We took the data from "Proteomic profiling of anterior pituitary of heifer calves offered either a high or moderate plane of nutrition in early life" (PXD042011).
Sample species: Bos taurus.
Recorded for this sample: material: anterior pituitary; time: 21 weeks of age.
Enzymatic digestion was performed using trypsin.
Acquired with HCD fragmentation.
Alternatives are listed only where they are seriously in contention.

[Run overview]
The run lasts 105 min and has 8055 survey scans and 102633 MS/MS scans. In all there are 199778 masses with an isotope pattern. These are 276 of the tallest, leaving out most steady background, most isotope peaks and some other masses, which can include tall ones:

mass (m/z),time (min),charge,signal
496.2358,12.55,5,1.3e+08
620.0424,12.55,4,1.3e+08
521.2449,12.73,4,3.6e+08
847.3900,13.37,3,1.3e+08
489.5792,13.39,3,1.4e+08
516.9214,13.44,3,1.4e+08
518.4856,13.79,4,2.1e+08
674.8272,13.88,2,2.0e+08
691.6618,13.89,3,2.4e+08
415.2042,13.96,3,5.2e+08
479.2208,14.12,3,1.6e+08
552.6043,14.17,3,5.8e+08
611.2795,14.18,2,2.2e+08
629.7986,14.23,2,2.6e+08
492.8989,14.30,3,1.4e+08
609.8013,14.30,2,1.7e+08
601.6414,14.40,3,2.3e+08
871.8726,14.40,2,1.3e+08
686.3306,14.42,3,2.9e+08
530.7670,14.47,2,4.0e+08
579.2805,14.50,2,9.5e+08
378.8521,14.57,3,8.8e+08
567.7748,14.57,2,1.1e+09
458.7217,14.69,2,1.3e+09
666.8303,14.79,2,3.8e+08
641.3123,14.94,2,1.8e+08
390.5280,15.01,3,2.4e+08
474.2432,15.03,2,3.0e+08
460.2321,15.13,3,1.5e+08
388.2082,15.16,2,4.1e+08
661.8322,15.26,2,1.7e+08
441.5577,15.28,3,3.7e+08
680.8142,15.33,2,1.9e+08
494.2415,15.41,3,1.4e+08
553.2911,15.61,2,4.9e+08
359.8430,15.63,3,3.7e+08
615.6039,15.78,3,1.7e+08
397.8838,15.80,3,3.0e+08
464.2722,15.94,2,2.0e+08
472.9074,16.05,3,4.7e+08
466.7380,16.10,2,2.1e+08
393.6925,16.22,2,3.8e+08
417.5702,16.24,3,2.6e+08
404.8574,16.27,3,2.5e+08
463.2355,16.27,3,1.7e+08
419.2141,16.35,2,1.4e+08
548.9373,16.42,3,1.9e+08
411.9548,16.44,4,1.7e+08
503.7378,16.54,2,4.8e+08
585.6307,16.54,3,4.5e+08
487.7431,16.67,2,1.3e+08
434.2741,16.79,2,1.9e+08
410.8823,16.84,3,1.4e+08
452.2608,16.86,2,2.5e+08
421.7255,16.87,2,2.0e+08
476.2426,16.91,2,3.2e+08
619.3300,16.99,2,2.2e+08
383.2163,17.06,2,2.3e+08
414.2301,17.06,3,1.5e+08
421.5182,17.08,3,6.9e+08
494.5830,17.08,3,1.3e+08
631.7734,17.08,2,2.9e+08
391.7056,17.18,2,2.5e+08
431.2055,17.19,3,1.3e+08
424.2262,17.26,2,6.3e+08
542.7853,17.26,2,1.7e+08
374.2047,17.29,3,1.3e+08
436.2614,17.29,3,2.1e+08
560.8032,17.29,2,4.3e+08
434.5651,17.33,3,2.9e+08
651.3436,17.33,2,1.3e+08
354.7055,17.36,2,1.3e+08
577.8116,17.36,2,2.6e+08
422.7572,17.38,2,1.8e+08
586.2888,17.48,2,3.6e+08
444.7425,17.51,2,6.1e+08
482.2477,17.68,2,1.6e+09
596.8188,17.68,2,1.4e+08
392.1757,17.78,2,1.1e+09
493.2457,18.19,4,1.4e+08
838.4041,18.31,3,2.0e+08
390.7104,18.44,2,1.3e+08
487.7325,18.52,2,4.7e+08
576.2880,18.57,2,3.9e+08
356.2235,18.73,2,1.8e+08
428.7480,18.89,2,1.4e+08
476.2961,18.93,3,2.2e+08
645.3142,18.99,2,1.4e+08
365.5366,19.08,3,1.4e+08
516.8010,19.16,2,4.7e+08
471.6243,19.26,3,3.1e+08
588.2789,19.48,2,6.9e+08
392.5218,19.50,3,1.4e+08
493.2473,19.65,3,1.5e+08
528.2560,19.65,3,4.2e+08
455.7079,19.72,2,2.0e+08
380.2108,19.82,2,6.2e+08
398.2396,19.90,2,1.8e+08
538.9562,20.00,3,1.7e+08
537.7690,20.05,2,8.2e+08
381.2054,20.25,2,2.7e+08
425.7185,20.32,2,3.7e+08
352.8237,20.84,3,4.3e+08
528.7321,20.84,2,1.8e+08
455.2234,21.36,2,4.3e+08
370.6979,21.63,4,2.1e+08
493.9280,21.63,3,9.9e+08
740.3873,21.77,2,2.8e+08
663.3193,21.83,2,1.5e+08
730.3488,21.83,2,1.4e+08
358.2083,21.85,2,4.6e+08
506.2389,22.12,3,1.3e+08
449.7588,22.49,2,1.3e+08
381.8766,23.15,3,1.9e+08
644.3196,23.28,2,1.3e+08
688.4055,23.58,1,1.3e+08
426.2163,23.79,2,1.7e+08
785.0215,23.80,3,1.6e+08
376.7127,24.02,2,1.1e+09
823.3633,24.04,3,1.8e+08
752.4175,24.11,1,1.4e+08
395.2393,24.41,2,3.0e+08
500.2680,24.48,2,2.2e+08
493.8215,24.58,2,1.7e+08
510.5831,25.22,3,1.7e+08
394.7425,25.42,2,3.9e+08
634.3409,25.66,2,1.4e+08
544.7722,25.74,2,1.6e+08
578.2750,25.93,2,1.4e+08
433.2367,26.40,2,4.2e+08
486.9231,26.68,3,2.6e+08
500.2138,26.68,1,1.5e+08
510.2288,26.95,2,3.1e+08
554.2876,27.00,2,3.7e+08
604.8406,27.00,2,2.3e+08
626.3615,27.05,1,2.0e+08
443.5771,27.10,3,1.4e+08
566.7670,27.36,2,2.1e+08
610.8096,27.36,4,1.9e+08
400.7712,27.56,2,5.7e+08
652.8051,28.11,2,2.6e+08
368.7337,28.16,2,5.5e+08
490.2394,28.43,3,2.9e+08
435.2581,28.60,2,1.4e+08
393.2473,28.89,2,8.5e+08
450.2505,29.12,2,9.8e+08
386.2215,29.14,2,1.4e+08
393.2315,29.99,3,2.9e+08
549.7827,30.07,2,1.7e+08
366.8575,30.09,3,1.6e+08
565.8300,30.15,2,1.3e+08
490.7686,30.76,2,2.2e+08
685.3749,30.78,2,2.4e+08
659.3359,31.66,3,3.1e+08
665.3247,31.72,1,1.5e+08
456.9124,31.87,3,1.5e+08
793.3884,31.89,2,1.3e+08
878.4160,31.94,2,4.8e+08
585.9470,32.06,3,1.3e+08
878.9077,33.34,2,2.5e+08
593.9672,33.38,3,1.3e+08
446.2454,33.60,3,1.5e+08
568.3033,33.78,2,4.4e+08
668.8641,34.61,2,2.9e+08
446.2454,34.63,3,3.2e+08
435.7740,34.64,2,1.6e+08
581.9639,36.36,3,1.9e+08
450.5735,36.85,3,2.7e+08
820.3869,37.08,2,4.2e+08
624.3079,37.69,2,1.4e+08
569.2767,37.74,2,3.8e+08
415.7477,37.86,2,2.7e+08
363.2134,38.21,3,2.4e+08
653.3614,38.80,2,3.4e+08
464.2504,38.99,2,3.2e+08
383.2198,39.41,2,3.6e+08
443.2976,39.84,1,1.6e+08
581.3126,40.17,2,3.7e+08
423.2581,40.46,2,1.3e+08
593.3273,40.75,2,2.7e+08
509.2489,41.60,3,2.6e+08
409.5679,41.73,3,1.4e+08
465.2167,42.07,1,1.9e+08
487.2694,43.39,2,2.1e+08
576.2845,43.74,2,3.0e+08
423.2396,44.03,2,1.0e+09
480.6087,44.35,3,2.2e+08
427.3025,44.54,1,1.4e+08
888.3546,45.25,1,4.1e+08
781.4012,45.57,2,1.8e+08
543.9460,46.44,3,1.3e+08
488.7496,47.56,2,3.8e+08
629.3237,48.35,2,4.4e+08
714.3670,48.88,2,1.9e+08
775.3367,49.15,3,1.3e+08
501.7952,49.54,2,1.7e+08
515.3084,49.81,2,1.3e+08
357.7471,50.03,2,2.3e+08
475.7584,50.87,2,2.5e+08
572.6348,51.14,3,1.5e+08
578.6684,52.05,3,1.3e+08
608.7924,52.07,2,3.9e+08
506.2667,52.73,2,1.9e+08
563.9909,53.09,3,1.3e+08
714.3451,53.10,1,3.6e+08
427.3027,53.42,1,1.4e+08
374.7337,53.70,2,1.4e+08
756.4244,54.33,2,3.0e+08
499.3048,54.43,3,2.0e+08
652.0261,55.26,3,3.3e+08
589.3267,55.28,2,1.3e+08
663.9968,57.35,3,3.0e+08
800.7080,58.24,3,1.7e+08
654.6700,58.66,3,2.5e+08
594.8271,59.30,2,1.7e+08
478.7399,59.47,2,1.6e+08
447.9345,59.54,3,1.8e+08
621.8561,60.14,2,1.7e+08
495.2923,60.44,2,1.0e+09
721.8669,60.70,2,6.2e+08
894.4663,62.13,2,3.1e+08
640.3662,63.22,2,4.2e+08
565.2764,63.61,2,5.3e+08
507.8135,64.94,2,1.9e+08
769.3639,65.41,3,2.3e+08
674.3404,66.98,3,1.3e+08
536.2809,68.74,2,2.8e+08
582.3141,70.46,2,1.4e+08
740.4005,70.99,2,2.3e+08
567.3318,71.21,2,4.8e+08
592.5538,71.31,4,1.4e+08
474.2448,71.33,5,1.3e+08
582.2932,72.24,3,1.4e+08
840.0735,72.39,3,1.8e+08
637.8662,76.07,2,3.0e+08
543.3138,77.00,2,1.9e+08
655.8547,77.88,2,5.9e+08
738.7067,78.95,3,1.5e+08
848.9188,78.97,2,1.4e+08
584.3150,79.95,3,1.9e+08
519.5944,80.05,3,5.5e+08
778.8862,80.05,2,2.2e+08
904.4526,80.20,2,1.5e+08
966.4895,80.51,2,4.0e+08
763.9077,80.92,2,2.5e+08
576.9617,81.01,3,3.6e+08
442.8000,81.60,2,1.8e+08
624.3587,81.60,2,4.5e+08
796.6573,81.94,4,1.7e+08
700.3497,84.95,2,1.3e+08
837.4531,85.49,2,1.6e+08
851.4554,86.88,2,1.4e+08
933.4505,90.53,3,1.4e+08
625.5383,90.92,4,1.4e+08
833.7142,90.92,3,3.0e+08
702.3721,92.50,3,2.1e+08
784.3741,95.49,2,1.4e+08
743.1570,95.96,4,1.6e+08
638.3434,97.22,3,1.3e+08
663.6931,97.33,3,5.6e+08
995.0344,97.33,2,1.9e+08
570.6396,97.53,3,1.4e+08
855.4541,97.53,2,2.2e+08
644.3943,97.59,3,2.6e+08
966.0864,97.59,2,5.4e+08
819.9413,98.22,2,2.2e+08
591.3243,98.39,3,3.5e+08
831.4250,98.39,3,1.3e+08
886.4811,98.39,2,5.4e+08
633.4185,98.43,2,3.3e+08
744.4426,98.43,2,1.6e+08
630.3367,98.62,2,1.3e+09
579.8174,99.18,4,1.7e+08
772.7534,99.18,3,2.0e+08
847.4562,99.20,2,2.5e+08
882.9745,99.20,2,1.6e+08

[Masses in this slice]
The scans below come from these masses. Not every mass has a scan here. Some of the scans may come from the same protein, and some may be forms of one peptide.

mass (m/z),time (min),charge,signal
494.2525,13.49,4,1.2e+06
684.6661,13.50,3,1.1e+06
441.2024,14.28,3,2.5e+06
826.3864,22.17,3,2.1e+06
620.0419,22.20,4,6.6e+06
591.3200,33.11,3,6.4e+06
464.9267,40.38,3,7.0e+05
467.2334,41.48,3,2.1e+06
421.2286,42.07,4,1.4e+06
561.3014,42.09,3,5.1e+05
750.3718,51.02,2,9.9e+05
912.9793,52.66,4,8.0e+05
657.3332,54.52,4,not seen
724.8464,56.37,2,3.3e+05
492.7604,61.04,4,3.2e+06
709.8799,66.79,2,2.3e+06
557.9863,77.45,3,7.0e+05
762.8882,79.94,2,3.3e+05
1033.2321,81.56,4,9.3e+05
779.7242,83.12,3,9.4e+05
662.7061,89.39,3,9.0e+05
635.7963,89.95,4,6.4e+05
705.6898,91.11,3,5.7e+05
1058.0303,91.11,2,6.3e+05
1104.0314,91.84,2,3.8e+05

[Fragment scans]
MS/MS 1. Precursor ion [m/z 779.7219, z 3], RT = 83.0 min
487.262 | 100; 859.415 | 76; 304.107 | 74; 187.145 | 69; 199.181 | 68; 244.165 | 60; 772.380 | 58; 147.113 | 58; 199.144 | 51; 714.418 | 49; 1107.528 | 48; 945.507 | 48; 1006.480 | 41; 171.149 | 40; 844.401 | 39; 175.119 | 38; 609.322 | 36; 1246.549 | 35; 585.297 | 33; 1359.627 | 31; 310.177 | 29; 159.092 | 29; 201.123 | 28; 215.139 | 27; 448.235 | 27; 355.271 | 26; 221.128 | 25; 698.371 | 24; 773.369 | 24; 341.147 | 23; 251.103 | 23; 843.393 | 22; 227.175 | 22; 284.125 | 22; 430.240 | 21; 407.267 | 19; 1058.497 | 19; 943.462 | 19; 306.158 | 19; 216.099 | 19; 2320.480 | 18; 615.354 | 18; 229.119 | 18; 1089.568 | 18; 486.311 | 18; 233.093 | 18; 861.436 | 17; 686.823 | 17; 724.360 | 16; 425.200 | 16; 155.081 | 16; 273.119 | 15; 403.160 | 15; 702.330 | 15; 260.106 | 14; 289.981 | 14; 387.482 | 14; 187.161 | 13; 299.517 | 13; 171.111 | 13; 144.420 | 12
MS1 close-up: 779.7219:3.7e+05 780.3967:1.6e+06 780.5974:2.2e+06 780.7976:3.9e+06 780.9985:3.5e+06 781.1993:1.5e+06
Proposed peptides:
#1 KLIMEVSSGPGETFSYSDFLK with an M+2 precursor, 0.99
From: Allograft inflammatory factor 1 (AIF1, Q9BDK2)
Peaks accounted for:
| m/z | ion |
|---|---|
| 147.113 | y1 |
| 284.125 | int(PGE) |
| 341.147 | int(GPGE) |
| 355.271 | b3 |
| 407.267 | y3 |
| 486.311 | b4 |
| 609.322 | y5 |
| 615.354 | b5 |
| 686.823 | y12-H2O 2+ |
| 714.418 | b6 |
| 772.380 | y6 |
| 773.369 | parent-NH3 3+ |
| 859.415 | y7 |
| 945.507 | b9 |
| 1006.480 | y8 |
| 1107.528 | y9 |

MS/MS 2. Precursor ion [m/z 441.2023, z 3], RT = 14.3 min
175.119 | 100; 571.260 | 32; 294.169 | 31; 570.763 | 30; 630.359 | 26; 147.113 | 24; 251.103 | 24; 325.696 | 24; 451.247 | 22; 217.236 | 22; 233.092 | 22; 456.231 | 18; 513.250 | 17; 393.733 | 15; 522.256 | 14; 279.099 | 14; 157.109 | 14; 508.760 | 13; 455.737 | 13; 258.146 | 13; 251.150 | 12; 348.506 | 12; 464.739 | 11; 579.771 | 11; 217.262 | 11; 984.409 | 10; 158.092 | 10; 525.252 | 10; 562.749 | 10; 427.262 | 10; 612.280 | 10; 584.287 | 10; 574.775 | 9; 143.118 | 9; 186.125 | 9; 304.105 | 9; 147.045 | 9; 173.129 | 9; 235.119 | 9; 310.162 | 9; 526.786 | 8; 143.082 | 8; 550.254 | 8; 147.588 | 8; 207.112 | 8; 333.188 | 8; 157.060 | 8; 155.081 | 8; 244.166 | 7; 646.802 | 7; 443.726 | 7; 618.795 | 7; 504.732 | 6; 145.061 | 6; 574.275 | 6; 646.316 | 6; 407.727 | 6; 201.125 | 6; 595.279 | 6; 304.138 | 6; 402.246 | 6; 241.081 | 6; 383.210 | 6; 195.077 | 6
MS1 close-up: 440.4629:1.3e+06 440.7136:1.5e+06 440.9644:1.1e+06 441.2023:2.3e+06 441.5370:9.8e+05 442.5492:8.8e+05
Proposed peptides:
#1 YDDYDRYRR, 0.99
From: Serine and arginine rich splicing factor 10 (SRSF10, A0ABI0NJC2)
Peaks accounted for:
| m/z | ion |
|---|---|
| 157.109 | y1-H2O |
| 158.092 | y1-NH3 |
| 175.119 | y1 |
| 251.103 | a2 |
| 279.099 | b2 |
| 310.162 | y6 3+ |
| 325.696 | y4 2+ |
| 348.506 | y7 3+ |
| 383.210 | y5 2+ |
| 455.737 | y6-H2O 2+ |
| 456.231 | y6-NH3 2+ |
| 464.739 | y6 2+ |
| 513.250 | y7-H2O 2+ |
| 522.256 | y7 2+ |
| 570.763 | y8-H2O 2+ |
| 571.260 | y8-NH3 2+ |
| 579.771 | y8 2+ |

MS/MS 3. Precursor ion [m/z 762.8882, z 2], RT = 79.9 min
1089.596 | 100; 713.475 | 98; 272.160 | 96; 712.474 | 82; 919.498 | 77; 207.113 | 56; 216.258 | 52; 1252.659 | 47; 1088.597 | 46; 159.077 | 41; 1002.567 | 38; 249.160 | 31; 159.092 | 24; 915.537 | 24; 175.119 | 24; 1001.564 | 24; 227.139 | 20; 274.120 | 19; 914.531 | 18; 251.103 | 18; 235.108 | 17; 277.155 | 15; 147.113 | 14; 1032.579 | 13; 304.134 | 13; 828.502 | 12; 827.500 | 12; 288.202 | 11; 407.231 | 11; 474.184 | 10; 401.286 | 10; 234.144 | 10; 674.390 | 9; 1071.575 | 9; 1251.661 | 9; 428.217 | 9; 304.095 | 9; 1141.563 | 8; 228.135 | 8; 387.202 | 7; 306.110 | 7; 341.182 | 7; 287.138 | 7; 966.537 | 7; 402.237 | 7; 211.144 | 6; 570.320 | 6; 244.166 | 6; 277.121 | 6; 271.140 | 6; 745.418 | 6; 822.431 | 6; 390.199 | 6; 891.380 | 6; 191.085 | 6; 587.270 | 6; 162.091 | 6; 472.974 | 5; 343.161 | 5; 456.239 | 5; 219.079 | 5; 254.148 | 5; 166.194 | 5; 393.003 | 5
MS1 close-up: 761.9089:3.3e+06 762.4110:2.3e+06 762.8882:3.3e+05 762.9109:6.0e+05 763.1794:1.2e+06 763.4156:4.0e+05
Proposed peptides:
#1 SMSWLPNGYVTLR with an M+1 precursor, 0.90
From: Rho GTPase-activating protein 24 (ARHGAP24, A0AAA9SAI9)
Peaks accounted for:
| m/z | ion |
|---|---|
| 159.092 | immonium W |
| 175.119 | y1 |
| 191.085 | a2 |
| 219.079 | b2 |
| 288.202 | y2 |
| 306.110 | b3 |
| 474.184 | b4-H2O |
| 919.498 | y8 |
| 1032.579 | y9 |

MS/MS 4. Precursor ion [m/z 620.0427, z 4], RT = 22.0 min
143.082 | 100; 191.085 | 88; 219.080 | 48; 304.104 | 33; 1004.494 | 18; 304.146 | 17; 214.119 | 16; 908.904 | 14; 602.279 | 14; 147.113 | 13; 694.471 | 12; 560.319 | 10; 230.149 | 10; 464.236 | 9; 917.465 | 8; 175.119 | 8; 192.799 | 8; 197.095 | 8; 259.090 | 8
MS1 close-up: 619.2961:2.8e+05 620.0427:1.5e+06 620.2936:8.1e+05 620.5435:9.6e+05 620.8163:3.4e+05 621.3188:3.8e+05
Proposed peptides:
#1 SMVNTKPEQAEEESEEVREQK, 0.90
From: Hsp90 co-chaperone Cdc37 (CDC37, Q5EAC6)
Peaks accounted for:
| m/z | ion |
|---|---|
| 147.113 | y1 |
| 191.085 | a2 |
| 214.119 | int(VN) |
| 219.080 | b2 |
| 230.149 | int(TK) |
| 259.090 | int(EE) |
| 560.319 | y4 |
| 908.904 | y15 2+ |
| 917.465 | y7 |
| 1004.494 | y8 |

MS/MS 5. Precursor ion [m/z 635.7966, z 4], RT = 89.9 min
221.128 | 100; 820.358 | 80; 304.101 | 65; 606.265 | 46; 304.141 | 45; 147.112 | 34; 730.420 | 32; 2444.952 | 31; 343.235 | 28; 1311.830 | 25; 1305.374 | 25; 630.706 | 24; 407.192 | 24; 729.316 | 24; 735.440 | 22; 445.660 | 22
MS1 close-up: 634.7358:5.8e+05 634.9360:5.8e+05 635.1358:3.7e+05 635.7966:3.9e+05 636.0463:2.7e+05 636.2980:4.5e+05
Proposed peptides:
#1 NYRGDVDMSEVEHFMPILMEK, 0.90
From: AP-1 complex subunit mu-1 (AP1M1, Q2KJ81)
Peaks accounted for:
| m/z | ion |
|---|---|
| 147.112 | y1 |
| 407.192 | y3 |
| 606.265 | b5 |
| 730.420 | y6 |
| 820.358 | b7 |

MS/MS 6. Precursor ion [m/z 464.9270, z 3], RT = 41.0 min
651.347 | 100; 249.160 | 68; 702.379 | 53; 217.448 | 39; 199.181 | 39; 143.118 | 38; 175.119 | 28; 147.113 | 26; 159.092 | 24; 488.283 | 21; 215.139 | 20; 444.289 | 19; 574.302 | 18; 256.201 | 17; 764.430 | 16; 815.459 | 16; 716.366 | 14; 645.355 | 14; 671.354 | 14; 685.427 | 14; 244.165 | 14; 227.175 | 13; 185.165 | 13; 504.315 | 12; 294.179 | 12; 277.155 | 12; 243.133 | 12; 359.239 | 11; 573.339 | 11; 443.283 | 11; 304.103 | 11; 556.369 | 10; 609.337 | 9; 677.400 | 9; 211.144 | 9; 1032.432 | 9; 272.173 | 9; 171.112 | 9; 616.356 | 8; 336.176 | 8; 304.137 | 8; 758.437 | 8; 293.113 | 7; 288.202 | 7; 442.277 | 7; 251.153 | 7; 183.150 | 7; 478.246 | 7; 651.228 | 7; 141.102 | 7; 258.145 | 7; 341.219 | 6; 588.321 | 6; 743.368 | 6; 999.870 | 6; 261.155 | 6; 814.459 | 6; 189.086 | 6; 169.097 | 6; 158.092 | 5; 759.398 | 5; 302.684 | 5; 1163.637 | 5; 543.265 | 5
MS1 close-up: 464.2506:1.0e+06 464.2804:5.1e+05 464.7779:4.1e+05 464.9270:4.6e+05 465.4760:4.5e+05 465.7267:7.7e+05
Proposed peptides: unassigned

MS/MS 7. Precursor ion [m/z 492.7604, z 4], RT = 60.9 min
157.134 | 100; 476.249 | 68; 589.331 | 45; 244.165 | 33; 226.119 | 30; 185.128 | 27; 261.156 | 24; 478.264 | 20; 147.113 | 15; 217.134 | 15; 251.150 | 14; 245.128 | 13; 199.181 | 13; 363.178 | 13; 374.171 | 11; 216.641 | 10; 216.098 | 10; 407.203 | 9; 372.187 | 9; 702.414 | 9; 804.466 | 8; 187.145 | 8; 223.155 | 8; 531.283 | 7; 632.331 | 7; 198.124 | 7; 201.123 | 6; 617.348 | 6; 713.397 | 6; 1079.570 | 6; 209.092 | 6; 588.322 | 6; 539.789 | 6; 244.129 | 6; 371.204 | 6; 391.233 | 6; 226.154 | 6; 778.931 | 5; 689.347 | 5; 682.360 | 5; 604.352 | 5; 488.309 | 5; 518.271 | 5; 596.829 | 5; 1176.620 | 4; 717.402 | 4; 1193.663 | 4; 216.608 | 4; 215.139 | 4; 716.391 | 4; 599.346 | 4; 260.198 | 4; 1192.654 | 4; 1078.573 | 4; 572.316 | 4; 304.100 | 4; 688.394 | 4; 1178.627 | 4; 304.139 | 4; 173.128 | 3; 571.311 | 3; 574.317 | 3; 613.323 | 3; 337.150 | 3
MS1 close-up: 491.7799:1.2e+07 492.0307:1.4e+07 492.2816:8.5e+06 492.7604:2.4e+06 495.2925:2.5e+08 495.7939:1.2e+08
Proposed peptides:
#1 TVRDLSAFSQNM(ox)TQILK, 0.60
#2 GEPETQLPLTREEDLIK, 0.05
The fragments do not clearly separate these candidates.
From: Collagen alpha-5(VI) chain (COL6A5, A0A3Q1LXW3), if the peptide is right
Fragments explained for the first candidate:
| m/z | ion |
|---|---|
| 147.113 | y1 |
| 173.128 | a2 |
| 187.145 | y3 2+ |
| 201.123 | b2 |
| 260.198 | y2 |
| 539.789 | y9 2+ |
| 613.323 | y10 2+ |
| 1078.573 | y9 |

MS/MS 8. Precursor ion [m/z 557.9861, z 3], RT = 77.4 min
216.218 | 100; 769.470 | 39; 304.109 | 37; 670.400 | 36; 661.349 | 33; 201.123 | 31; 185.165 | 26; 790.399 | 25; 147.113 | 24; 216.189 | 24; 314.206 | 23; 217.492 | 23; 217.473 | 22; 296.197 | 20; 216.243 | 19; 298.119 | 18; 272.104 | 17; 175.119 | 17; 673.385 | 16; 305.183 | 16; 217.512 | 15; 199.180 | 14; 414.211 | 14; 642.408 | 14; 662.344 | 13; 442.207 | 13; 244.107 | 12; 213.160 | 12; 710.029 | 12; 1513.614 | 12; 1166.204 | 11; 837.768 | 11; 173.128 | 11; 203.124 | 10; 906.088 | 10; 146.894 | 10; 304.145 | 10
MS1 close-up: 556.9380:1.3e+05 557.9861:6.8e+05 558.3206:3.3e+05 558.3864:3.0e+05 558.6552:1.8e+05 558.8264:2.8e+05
Proposed peptides:
#1 GRFPVIVIEGLDATGK, 0.90
From: UMP-CMP kinase 2, mitochondrial (CMPK2, F1N2W6)
Peaks accounted for:
| m/z | ion |
|---|---|
| 147.113 | y1 |
| 305.183 | y3 |
| 642.408 | a6 |
| 661.349 | y7 |
| 670.400 | b6 |
| 769.470 | b7 |
| 790.399 | y8 |

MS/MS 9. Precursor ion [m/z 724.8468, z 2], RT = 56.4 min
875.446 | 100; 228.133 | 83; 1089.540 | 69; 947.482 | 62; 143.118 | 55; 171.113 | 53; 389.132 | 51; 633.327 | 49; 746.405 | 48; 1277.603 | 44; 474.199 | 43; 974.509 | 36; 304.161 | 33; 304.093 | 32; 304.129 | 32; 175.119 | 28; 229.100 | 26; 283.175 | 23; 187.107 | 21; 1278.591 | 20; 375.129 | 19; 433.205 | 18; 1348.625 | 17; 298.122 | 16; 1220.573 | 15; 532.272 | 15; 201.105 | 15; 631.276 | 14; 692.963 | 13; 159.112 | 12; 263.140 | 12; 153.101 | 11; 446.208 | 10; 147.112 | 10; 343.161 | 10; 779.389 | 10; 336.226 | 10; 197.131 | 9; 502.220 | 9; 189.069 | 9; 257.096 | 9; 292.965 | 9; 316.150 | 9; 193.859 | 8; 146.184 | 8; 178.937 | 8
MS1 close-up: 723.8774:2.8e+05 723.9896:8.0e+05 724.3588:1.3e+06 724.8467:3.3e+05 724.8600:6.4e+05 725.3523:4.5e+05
Proposed peptides:
#1 PMC(cam)IPPSYADLGK, 0.35
#2 AVGC(cam)WEKADLGDK, 0.05
The fragments do not clearly separate these candidates.
From: Non-selective voltage-gated ion channel VDAC2 (VDAC2, P68002), if the peptide is right
Fragments explained for the first candidate:
| m/z | ion |
|---|---|
| 147.112 | y1 |
| 187.107 | y2-NH3 |
| 201.105 | a2 |
| 229.100 | b2 |
| 389.132 | b3 |
| 502.220 | b4 |
| 947.482 | y9 |
Likely co-fragmented peptide: VAGMDVELTVEER (2+), giving b2 171.113, y1 175.119, b3 228.133, y2 304.161, y3 433.205, b5 474.199, y4 532.272, y6 746.405, y7 875.446, y8 974.509, y9 1089.540, y10 1220.573, y11 1277.603

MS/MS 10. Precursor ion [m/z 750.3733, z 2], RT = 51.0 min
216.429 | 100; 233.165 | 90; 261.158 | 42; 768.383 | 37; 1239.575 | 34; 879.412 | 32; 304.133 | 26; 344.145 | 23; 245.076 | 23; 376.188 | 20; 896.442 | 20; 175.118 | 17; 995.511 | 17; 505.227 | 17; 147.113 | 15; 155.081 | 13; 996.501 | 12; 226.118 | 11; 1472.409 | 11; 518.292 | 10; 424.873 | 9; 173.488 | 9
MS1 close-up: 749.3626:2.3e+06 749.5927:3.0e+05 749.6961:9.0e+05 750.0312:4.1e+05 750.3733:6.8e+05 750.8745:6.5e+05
Proposed peptides:
#1 FLDEVQSYSGINK, 0.99
From: Rho GTPase-activating protein 24 (ARHGAP24, A0AAA9SAI9)
Peaks accounted for:
| m/z | ion |
|---|---|
| 147.113 | y1 |
| 233.165 | a2 |
| 245.076 | int(DE) |
| 261.158 | b2 |
| 344.145 | int(DEV) |
| 376.188 | b3 |
| 505.227 | b4 |
| 518.292 | y5 |
| 768.383 | y7 |
| 879.412 | y8-NH3 |
| 896.442 | y8 |
| 995.511 | y9 |
| 1239.575 | b11 |

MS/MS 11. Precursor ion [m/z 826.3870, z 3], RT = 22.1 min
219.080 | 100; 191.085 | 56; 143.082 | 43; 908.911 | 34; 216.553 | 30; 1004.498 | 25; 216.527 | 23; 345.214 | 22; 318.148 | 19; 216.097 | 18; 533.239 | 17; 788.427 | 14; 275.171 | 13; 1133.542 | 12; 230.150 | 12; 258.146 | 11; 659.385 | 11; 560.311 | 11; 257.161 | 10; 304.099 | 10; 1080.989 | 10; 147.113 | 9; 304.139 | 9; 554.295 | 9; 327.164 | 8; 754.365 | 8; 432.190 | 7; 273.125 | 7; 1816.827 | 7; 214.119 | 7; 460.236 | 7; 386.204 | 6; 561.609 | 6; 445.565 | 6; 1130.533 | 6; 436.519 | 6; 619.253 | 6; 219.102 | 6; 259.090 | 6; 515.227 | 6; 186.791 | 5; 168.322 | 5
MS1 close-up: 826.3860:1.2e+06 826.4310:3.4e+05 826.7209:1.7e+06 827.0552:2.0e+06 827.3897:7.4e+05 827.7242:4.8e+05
The same neutral mass as scan 4, in a different charge state and at about the same time. Recurring here: scan 4's b2, y1, y4, y8 and y15 2+.
Proposed peptides:
#1 SMVNTKPEQAEEESEEVREQK, 0.99
From: Hsp90 co-chaperone Cdc37 (CDC37, Q5EAC6)
Peaks accounted for:
| m/z | ion |
|---|---|
| 147.113 | y1 |
| 191.085 | a2 |
| 214.119 | int(VN) |
| 216.097 | int(NT) |
| 219.080 | b2 |
| 230.150 | int(TK) |
| 257.161 | y2-H2O |
| 258.146 | y2-NH3 |
| 259.090 | int(EE) |
| 275.171 | y2 |
| 318.148 | b3 |
| 386.204 | y3-H2O |
| 432.190 | b4 |
| 515.227 | b5-H2O |
| 533.239 | b5 |
| 560.311 | y4 |
| 659.385 | y5 |
| 788.427 | y6 |
| 908.911 | y15 2+ |
| 1004.498 | y8 |
| 1133.542 | y9 |
| 1816.827 | y15 |

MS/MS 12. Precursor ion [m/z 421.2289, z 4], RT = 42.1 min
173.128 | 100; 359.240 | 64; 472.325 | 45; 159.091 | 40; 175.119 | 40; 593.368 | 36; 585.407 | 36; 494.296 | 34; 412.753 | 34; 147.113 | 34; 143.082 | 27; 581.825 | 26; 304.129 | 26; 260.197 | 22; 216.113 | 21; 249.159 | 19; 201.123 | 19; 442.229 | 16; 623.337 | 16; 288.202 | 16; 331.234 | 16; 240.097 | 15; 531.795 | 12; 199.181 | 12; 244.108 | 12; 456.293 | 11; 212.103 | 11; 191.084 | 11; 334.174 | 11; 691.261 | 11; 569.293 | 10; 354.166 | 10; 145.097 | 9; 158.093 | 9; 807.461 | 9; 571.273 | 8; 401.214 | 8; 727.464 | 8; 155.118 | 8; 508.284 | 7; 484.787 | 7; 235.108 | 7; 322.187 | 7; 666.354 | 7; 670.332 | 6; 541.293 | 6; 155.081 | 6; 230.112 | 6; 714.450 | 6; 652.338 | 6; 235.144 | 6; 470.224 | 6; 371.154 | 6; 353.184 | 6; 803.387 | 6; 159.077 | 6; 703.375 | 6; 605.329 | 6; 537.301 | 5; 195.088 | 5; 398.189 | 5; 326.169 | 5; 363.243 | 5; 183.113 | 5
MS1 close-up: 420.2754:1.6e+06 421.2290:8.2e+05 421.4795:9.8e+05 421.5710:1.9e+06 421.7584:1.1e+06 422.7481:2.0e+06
Proposed peptides:
#1 IYGWGHNELRPIAR, 0.99
From: alpha-1,2-Mannosidase (MAN1A2, E1BI49)
Peaks accounted for:
| m/z | ion |
|---|---|
| 158.093 | y1-NH3 |
| 159.091 | immonium W |
| 175.119 | y1 |
| 249.159 | a2 |
| 334.174 | b3 |
| 359.240 | y3 |
| 363.243 | y6 2+ |
| 456.293 | y4 |
| 484.787 | y8 2+ |
| 581.825 | y10 2+ |
| 666.354 | y11-NH3 2+ |
| 703.375 | y12 2+ |

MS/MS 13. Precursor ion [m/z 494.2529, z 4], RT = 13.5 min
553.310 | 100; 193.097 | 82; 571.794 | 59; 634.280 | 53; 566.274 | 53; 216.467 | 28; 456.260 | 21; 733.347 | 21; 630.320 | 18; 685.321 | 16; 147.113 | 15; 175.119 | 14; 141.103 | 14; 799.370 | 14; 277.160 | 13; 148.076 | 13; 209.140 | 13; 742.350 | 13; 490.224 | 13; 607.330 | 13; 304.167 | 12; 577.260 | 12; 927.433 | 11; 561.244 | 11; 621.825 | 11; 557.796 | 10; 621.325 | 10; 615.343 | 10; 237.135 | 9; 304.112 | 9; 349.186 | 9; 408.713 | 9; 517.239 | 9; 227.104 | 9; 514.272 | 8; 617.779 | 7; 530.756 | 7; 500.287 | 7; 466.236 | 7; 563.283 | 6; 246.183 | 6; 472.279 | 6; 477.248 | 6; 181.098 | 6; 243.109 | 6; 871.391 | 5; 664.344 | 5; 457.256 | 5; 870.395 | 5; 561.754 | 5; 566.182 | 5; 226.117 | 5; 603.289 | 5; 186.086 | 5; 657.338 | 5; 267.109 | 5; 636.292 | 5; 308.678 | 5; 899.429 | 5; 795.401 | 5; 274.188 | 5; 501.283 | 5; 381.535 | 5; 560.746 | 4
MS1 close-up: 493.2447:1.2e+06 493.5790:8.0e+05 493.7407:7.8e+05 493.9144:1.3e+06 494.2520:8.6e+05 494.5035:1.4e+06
Proposed peptides:
#1 DRLETHRPHVVGSGGNDK, 0.90
From: Serine/threonine-protein kinase MARK2 (MARK2, A0AAA9T8T9)
Peaks accounted for:
| m/z | ion |
|---|---|
| 147.113 | y1 |
| 381.535 | b9 3+ |
| 490.224 | y5 |
| 500.287 | int(RLET) |
| 514.272 | b4 |
| 563.283 | b9-NH3 2+ |
| 571.794 | b9 2+ |
| 577.260 | y6 |
| 621.325 | b10 2+ |
| 621.825 | b10 2+ isotope |
| 634.280 | y7 |
| 733.347 | y8 |
| 795.401 | y15 2+ |

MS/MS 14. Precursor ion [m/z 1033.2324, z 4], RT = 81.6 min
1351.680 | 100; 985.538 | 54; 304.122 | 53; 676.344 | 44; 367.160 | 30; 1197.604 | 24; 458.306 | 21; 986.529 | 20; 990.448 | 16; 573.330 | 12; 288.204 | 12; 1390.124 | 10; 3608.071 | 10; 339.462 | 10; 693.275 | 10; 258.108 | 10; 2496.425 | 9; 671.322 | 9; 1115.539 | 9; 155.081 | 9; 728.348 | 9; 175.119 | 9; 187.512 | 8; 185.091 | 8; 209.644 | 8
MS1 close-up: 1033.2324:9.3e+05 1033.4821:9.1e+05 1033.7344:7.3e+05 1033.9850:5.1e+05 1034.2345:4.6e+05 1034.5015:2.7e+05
Proposed peptides:
#1 RVDIDEFDENKFVDEQEEAAAAAGEPGPDPSEVDGLLR, 0.60
From: Actin-related protein 2/3 complex subunit 5-like protein (ARPC5L, Q5E963), if the peptide is right
Peaks accounted for:
| m/z | ion |
|---|---|
| 155.081 | int(PG) |
| 175.119 | y1 |
| 185.091 | int(PS) |
| 258.108 | int(EQ) |
| 288.204 | y2 |
| 367.160 | int(PGPD) |
| 458.306 | y4 |
| 573.330 | y5 |
| 676.344 | y13 2+ |
| 728.348 | b6 |
| 985.538 | y9 |
| 990.448 | b8 |
| 1197.604 | y11 |
| 1351.680 | y13 |
| 1390.124 | b25 2+ |

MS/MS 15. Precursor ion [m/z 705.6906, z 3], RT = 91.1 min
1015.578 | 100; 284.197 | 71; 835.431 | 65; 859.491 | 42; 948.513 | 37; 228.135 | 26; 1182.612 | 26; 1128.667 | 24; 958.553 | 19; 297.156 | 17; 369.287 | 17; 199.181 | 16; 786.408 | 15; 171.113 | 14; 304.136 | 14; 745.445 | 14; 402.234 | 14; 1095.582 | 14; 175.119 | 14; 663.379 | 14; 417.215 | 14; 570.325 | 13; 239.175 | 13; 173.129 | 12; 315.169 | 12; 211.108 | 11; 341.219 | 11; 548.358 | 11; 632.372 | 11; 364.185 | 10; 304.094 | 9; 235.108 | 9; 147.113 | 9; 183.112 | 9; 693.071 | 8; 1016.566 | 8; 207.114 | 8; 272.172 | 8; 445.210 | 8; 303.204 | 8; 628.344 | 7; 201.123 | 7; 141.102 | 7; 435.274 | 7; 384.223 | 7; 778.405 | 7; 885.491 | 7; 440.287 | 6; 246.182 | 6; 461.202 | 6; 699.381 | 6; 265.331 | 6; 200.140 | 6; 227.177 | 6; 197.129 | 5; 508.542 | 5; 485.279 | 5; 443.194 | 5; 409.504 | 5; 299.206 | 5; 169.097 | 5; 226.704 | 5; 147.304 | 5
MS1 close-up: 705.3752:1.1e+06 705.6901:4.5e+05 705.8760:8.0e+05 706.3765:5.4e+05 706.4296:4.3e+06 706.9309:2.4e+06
Proposed peptides:
#1 SIYFQPPSFYVSAQDLPR, 0.90
From: Apoptosis-inducing factor 1, mitochondrial (AIFM1, E1BJA2)
Peaks accounted for:
| m/z | ion |
|---|---|
| 173.129 | a2 |
| 175.119 | y1 |
| 183.112 | b2-H2O |
| 201.123 | b2 |
| 272.172 | y2 |
| 364.185 | b3 |
| 628.344 | y5 |
| 699.381 | y6 |
| 786.408 | y7 |
| 885.491 | y8 |
Likely co-fragmented peptide: LNSFLGDDIFLR (2+), giving b2 228.135, b3 315.169, y3 435.274, y4 548.358, y5 663.379, y6 778.405, y7 835.431, y8 948.513, y9 1095.582, y10 1182.612

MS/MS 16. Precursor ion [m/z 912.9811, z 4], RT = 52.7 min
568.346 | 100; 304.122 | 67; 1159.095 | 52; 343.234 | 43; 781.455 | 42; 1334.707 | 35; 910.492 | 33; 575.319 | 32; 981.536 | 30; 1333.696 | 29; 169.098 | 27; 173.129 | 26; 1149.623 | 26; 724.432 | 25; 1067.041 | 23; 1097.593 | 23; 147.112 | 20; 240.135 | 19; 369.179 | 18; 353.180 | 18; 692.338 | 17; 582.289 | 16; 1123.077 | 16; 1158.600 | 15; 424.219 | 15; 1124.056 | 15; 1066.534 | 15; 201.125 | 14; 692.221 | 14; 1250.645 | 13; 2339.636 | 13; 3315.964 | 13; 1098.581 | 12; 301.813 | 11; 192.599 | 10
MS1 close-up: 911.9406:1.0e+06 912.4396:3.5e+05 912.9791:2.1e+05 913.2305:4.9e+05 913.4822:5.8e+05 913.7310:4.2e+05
Proposed peptides:
#1 SLDGAAAVEPADRTPRPTSAPAIAPSPAAEGGVPGAPVK, 0.90
From: Protein 4.1 (EPB41, Q9N179)
Peaks accounted for:
| m/z | ion |
|---|---|
| 147.112 | y1 |
| 169.098 | int(PA) |
| 173.129 | a2 |
| 201.125 | b2 |
| 240.135 | int(APA) |
| 343.234 | y3 |
| 353.180 | int(APSP) |
| 369.179 | int(PAAE) |
| 424.219 | int(PSPAA) |
| 568.346 | y6 |
| 575.319 | y13 2+ |
| 724.432 | y8 |
| 781.455 | y9 |
| 910.492 | y10 |
| 981.536 | y11 |
| 1066.534 | b22 2+ |
| 1067.041 | b22 2+ isotope |
| 1123.077 | b23 2+ |
| 1149.623 | y13 |
| 1158.600 | b24 2+ |
| 1250.645 | b26 2+ |
| 1333.696 | y15 |
| 1334.707 | b28 2+ |

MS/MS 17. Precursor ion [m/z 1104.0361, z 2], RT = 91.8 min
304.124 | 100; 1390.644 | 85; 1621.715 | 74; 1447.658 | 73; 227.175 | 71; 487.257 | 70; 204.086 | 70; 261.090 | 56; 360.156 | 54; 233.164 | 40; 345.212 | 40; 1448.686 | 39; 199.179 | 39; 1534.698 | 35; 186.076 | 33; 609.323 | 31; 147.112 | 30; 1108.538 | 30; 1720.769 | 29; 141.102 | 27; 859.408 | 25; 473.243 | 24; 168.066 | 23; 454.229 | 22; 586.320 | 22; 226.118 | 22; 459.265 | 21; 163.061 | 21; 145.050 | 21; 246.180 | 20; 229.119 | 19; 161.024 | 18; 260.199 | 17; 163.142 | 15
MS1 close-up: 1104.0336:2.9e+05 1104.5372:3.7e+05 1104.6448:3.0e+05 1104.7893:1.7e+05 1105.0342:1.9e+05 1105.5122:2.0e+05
Proposed peptides:
#1 LIMEVSSGPGETFSYSDFLK, 0.99
From: Allograft inflammatory factor 1 (AIF1, Q9BDK2)
Peaks accounted for:
| m/z | ion |
|---|---|
| 147.112 | y1 |
| 199.179 | a2 |
| 227.175 | b2 |
| 229.119 | int(EV) |
| 260.199 | y2 |
| 261.090 | int(ME) |
| 360.156 | int(MEV) |
| 459.265 | a4 |
| 473.243 | int(IMEV) |
| 487.257 | b4 |
| 586.320 | b5 |
| 609.323 | y5 |
| 859.408 | y7 |
| 1390.644 | y12 |
| 1447.658 | y13 |
| 1534.698 | y14 |
| 1621.715 | y15 |

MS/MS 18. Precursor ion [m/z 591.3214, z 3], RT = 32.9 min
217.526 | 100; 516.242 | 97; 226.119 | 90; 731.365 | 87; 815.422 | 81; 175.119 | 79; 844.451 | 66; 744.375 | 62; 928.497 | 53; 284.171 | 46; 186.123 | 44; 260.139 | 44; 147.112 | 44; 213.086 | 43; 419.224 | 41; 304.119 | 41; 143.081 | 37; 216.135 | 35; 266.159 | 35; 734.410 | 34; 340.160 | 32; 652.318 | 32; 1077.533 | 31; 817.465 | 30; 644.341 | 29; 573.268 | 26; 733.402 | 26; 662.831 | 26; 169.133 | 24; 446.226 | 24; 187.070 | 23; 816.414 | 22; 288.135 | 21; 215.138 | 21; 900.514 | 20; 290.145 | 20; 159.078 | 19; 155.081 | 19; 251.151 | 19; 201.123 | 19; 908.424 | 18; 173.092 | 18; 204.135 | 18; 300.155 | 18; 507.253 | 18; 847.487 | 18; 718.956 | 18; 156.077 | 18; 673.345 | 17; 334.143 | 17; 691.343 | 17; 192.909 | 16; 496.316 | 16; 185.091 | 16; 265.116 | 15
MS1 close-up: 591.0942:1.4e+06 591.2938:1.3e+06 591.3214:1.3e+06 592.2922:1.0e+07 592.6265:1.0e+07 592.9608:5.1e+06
Proposed peptides:
#1 RLC(cam)AATAAILSKPEDR, 0.99
From: D-dopachrome decarboxylase (DDT, A5PK65)
Peaks accounted for:
| m/z | ion |
|---|---|
| 175.119 | y1 |
| 290.145 | y2 |
| 516.242 | y4 |
| 644.341 | y5 |
| 673.345 | b6 |
| 731.365 | y6 |
| 733.402 | b14-NH3 2+ |
| 744.375 | b7 |
| 815.422 | b8 |
| 844.451 | y7 |
| 928.497 | b9 |

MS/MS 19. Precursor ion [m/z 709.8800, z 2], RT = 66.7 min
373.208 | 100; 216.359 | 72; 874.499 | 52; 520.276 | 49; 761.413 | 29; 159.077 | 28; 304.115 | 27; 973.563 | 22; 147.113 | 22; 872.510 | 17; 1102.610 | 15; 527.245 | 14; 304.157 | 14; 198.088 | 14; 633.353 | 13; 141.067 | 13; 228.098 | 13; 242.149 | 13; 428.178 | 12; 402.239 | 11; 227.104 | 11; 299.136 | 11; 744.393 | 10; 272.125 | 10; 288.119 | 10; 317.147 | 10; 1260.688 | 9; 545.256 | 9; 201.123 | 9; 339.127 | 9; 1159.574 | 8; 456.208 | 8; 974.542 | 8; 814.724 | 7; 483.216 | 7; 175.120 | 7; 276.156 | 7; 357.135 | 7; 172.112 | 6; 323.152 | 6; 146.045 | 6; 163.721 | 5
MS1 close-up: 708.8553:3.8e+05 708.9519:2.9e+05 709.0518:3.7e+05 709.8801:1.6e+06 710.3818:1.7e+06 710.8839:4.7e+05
Proposed peptides:
#1 ASGTEVIQLFPEK, 0.99
From: Apoptosis-inducing factor 1, mitochondrial (AIFM1, E1BJA2)
Peaks accounted for:
| m/z | ion |
|---|---|
| 141.067 | b2-H2O |
| 147.113 | y1 |
| 159.077 | b2 |
| 198.088 | b3-H2O |
| 227.104 | int(PE) |
| 242.149 | int(IQ) |
| 276.156 | y2 |
| 288.119 | int(GTE) |
| 299.136 | b4-H2O |
| 317.147 | b4 |
| 373.208 | y3 |
| 428.178 | b5-H2O |
| 520.276 | y4 |
| 527.245 | b6-H2O |
| 545.256 | b6 |
| 633.353 | y5 |
| 744.393 | y6-NH3 |
| 761.413 | y6 |
| 874.499 | y7 |
| 973.563 | y8 |
| 1102.610 | y9 |
| 1260.688 | y11 |

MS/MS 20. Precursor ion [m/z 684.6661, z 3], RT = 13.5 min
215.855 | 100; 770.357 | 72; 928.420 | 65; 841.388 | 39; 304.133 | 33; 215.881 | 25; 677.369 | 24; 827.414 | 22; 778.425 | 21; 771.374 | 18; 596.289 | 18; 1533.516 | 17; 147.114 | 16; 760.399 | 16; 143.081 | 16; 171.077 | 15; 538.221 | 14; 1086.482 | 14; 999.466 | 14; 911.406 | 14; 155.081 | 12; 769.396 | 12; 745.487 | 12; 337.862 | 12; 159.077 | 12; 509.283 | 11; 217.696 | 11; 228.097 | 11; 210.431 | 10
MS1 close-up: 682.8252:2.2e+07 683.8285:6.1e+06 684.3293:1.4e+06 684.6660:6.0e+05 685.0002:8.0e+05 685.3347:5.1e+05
Proposed peptides:
#1 RPPSAPATTSSASASSSTSSSK, 0.90
From: Leucine-rich repeat-containing protein 41 (LRRC41, Q29RR1)
Peaks accounted for:
| m/z | ion |
|---|---|
| 147.114 | y1 |
| 159.077 | int(SA) |
| 509.283 | b5 |
| 596.289 | y6 |
| 677.369 | b7 |
| 760.399 | b8-H2O |
| 770.357 | y8 |
| 778.425 | b8 |
| 841.388 | y9 |
| 911.406 | y10-NH3 |
| 928.420 | y10 |
| 999.466 | y11 |
| 1086.482 | y12 |

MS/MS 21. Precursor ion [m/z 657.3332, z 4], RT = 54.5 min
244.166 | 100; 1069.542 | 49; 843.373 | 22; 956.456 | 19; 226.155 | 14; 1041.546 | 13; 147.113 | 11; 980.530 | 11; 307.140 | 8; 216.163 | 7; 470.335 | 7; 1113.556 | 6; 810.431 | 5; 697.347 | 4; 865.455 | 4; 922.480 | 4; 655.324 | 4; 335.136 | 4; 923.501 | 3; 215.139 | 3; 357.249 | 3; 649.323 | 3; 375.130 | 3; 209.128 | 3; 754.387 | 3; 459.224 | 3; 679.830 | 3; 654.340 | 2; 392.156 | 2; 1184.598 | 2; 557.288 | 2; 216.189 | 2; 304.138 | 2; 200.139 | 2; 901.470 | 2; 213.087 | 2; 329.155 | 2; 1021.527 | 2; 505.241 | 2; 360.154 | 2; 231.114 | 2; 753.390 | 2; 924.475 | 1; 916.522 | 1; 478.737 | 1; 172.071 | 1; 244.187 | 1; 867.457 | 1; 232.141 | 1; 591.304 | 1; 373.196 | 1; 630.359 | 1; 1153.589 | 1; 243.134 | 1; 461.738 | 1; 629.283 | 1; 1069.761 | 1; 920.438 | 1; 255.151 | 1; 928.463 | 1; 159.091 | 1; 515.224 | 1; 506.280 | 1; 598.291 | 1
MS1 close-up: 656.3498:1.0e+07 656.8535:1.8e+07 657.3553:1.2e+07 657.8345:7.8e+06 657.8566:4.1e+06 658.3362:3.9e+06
Proposed peptides: unassigned

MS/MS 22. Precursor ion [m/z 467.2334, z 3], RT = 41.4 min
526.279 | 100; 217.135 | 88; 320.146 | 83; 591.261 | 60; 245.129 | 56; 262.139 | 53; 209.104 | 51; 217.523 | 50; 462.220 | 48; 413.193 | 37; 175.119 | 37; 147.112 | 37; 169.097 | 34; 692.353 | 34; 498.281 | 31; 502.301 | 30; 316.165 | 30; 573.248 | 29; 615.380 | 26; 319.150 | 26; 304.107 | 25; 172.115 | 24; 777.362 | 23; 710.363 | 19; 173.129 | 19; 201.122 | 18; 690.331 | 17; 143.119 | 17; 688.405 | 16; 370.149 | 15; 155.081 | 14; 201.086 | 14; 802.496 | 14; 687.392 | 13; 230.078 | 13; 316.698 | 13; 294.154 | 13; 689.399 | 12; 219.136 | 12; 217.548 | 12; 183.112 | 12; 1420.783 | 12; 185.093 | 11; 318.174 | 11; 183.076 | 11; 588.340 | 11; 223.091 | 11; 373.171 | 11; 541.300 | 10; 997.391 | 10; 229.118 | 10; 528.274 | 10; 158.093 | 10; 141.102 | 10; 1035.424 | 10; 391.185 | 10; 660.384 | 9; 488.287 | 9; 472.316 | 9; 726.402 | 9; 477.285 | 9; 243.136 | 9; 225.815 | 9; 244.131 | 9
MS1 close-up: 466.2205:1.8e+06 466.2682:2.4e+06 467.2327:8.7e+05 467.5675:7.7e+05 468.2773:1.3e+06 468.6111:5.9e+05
Proposed peptides:
#1 AHFGLPSVEAEDK, 0.99
From: AP-1 complex subunit mu-1 (AP1M1, Q2KJ81)
Peaks accounted for:
| m/z | ion |
|---|---|
| 147.112 | y1 |
| 209.104 | b2 |
| 244.131 | y2-H2O |
| 262.139 | y2 |
| 373.171 | y3-H2O |
| 391.185 | y3 |
| 413.193 | b4 |
| 462.220 | y4 |
| 498.281 | a5 |
| 526.279 | b5 |
| 573.248 | y5-H2O |
| 591.261 | y5 |
| 690.331 | y6 |
| 692.353 | b7-H2O |
| 710.363 | b7 |
| 777.362 | y7 |

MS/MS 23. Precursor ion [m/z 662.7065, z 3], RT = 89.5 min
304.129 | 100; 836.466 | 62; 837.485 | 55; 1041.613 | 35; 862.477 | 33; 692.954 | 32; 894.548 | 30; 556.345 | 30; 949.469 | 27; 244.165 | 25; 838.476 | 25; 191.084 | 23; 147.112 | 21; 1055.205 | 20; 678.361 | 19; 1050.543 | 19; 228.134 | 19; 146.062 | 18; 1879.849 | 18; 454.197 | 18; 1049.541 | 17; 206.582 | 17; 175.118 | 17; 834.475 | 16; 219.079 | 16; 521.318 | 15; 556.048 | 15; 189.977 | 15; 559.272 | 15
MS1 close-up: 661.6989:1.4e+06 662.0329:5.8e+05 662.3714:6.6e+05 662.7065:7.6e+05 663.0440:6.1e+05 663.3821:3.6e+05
Proposed peptides:
#1 MSVQNLATVFGPNILRPK with an M+1 precursor, 0.90
From: Rho GTPase-activating protein 24 (ARHGAP24, A0AAA9SAI9)
Peaks accounted for:
| m/z | ion |
|---|---|
| 147.112 | y1 |
| 191.084 | a2 |
| 219.079 | b2 |
| 244.165 | y2 |
| 521.318 | y9 2+ |
| 834.475 | y15 2+ |
| 862.477 | b16-H2O 2+ |
| 894.548 | y8 |
| 1041.613 | y9 |

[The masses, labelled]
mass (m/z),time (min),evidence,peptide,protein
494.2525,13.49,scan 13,DRLETHRPHVVGSGGNDK,MARK2
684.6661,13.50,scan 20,RPPSAPATTSSASASSSTSSSK,LRRC41
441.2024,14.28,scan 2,YDDYDRYRR,SRSF10
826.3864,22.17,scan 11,SMVNTKPEQAEEESEEVREQK,CDC37
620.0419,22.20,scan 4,SMVNTKPEQAEEESEEVREQK,CDC37
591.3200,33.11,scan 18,RLC(cam)AATAAILSKPEDR,DDT
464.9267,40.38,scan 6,unlabelled,-
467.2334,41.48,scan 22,AHFGLPSVEAEDK,AP1M1
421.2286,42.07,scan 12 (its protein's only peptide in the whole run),IYGWGHNELRPIAR,MAN1A2 (rests on one peptide)
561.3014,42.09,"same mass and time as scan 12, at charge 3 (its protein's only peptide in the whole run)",IYGWGHNELRPIAR,MAN1A2 (rests on one peptide)
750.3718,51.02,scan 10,FLDEVQSYSGINK,ARHGAP24
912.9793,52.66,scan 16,SLDGAAAVEPADRTPRPTSAPAIAPSPAAEGGVPGAPVK,EPB41
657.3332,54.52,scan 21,unlabelled,-
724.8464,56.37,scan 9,PMC(cam)IPPSYADLGK (only a guess),"VDAC2, if the peptide is right"
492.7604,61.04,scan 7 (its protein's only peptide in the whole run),TVRDLSAFSQNM(ox)TQILK (uncertain),"COL6A5, if the peptide is right (rests on one peptide)"
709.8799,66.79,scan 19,ASGTEVIQLFPEK,AIFM1
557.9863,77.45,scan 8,GRFPVIVIEGLDATGK,CMPK2
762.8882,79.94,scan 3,SMSWLPNGYVTLR with an M+1 precursor,ARHGAP24
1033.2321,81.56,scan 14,RVDIDEFDENKFVDEQEEAAAAAGEPGPDPSEVDGLLR (uncertain),"ARPC5L, if the peptide is right"
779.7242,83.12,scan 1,KLIMEVSSGPGETFSYSDFLK with an M+2 precursor,AIF1
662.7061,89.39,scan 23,MSVQNLATVFGPNILRPK with an M+1 precursor,ARHGAP24
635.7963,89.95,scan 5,NYRGDVDMSEVEHFMPILMEK,AP1M1
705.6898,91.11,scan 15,SIYFQPPSFYVSAQDLPR,AIFM1
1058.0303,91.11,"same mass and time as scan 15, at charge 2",SIYFQPPSFYVSAQDLPR,AIFM1
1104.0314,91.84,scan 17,LIMEVSSGPGETFSYSDFLK,AIF1

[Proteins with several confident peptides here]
- Scans 1 and 17: 2 peptides of Allograft inflammatory factor 1 (AIF1, Q9BDK2). These scans cover residues 88-108 of its 147 residues.
- Scans 3, 10 and 23: 3 peptides of Rho GTPase-activating protein 24 (ARHGAP24, A0AAA9SAI9). These scans cover residues 324-354 and 555-567 of its 803 residues.
- Scans 5 and 22: 2 peptides of AP-1 complex subunit mu-1 (AP1M1, Q2KJ81). These scans cover residues 20-40 and 358-370 of its 423 residues.
- Scans 15 and 19: 2 peptides of Apoptosis-inducing factor 1, mitochondrial (AIFM1, E1BJA2). These scans cover residues 202-219 and 325-337 of its 622 residues.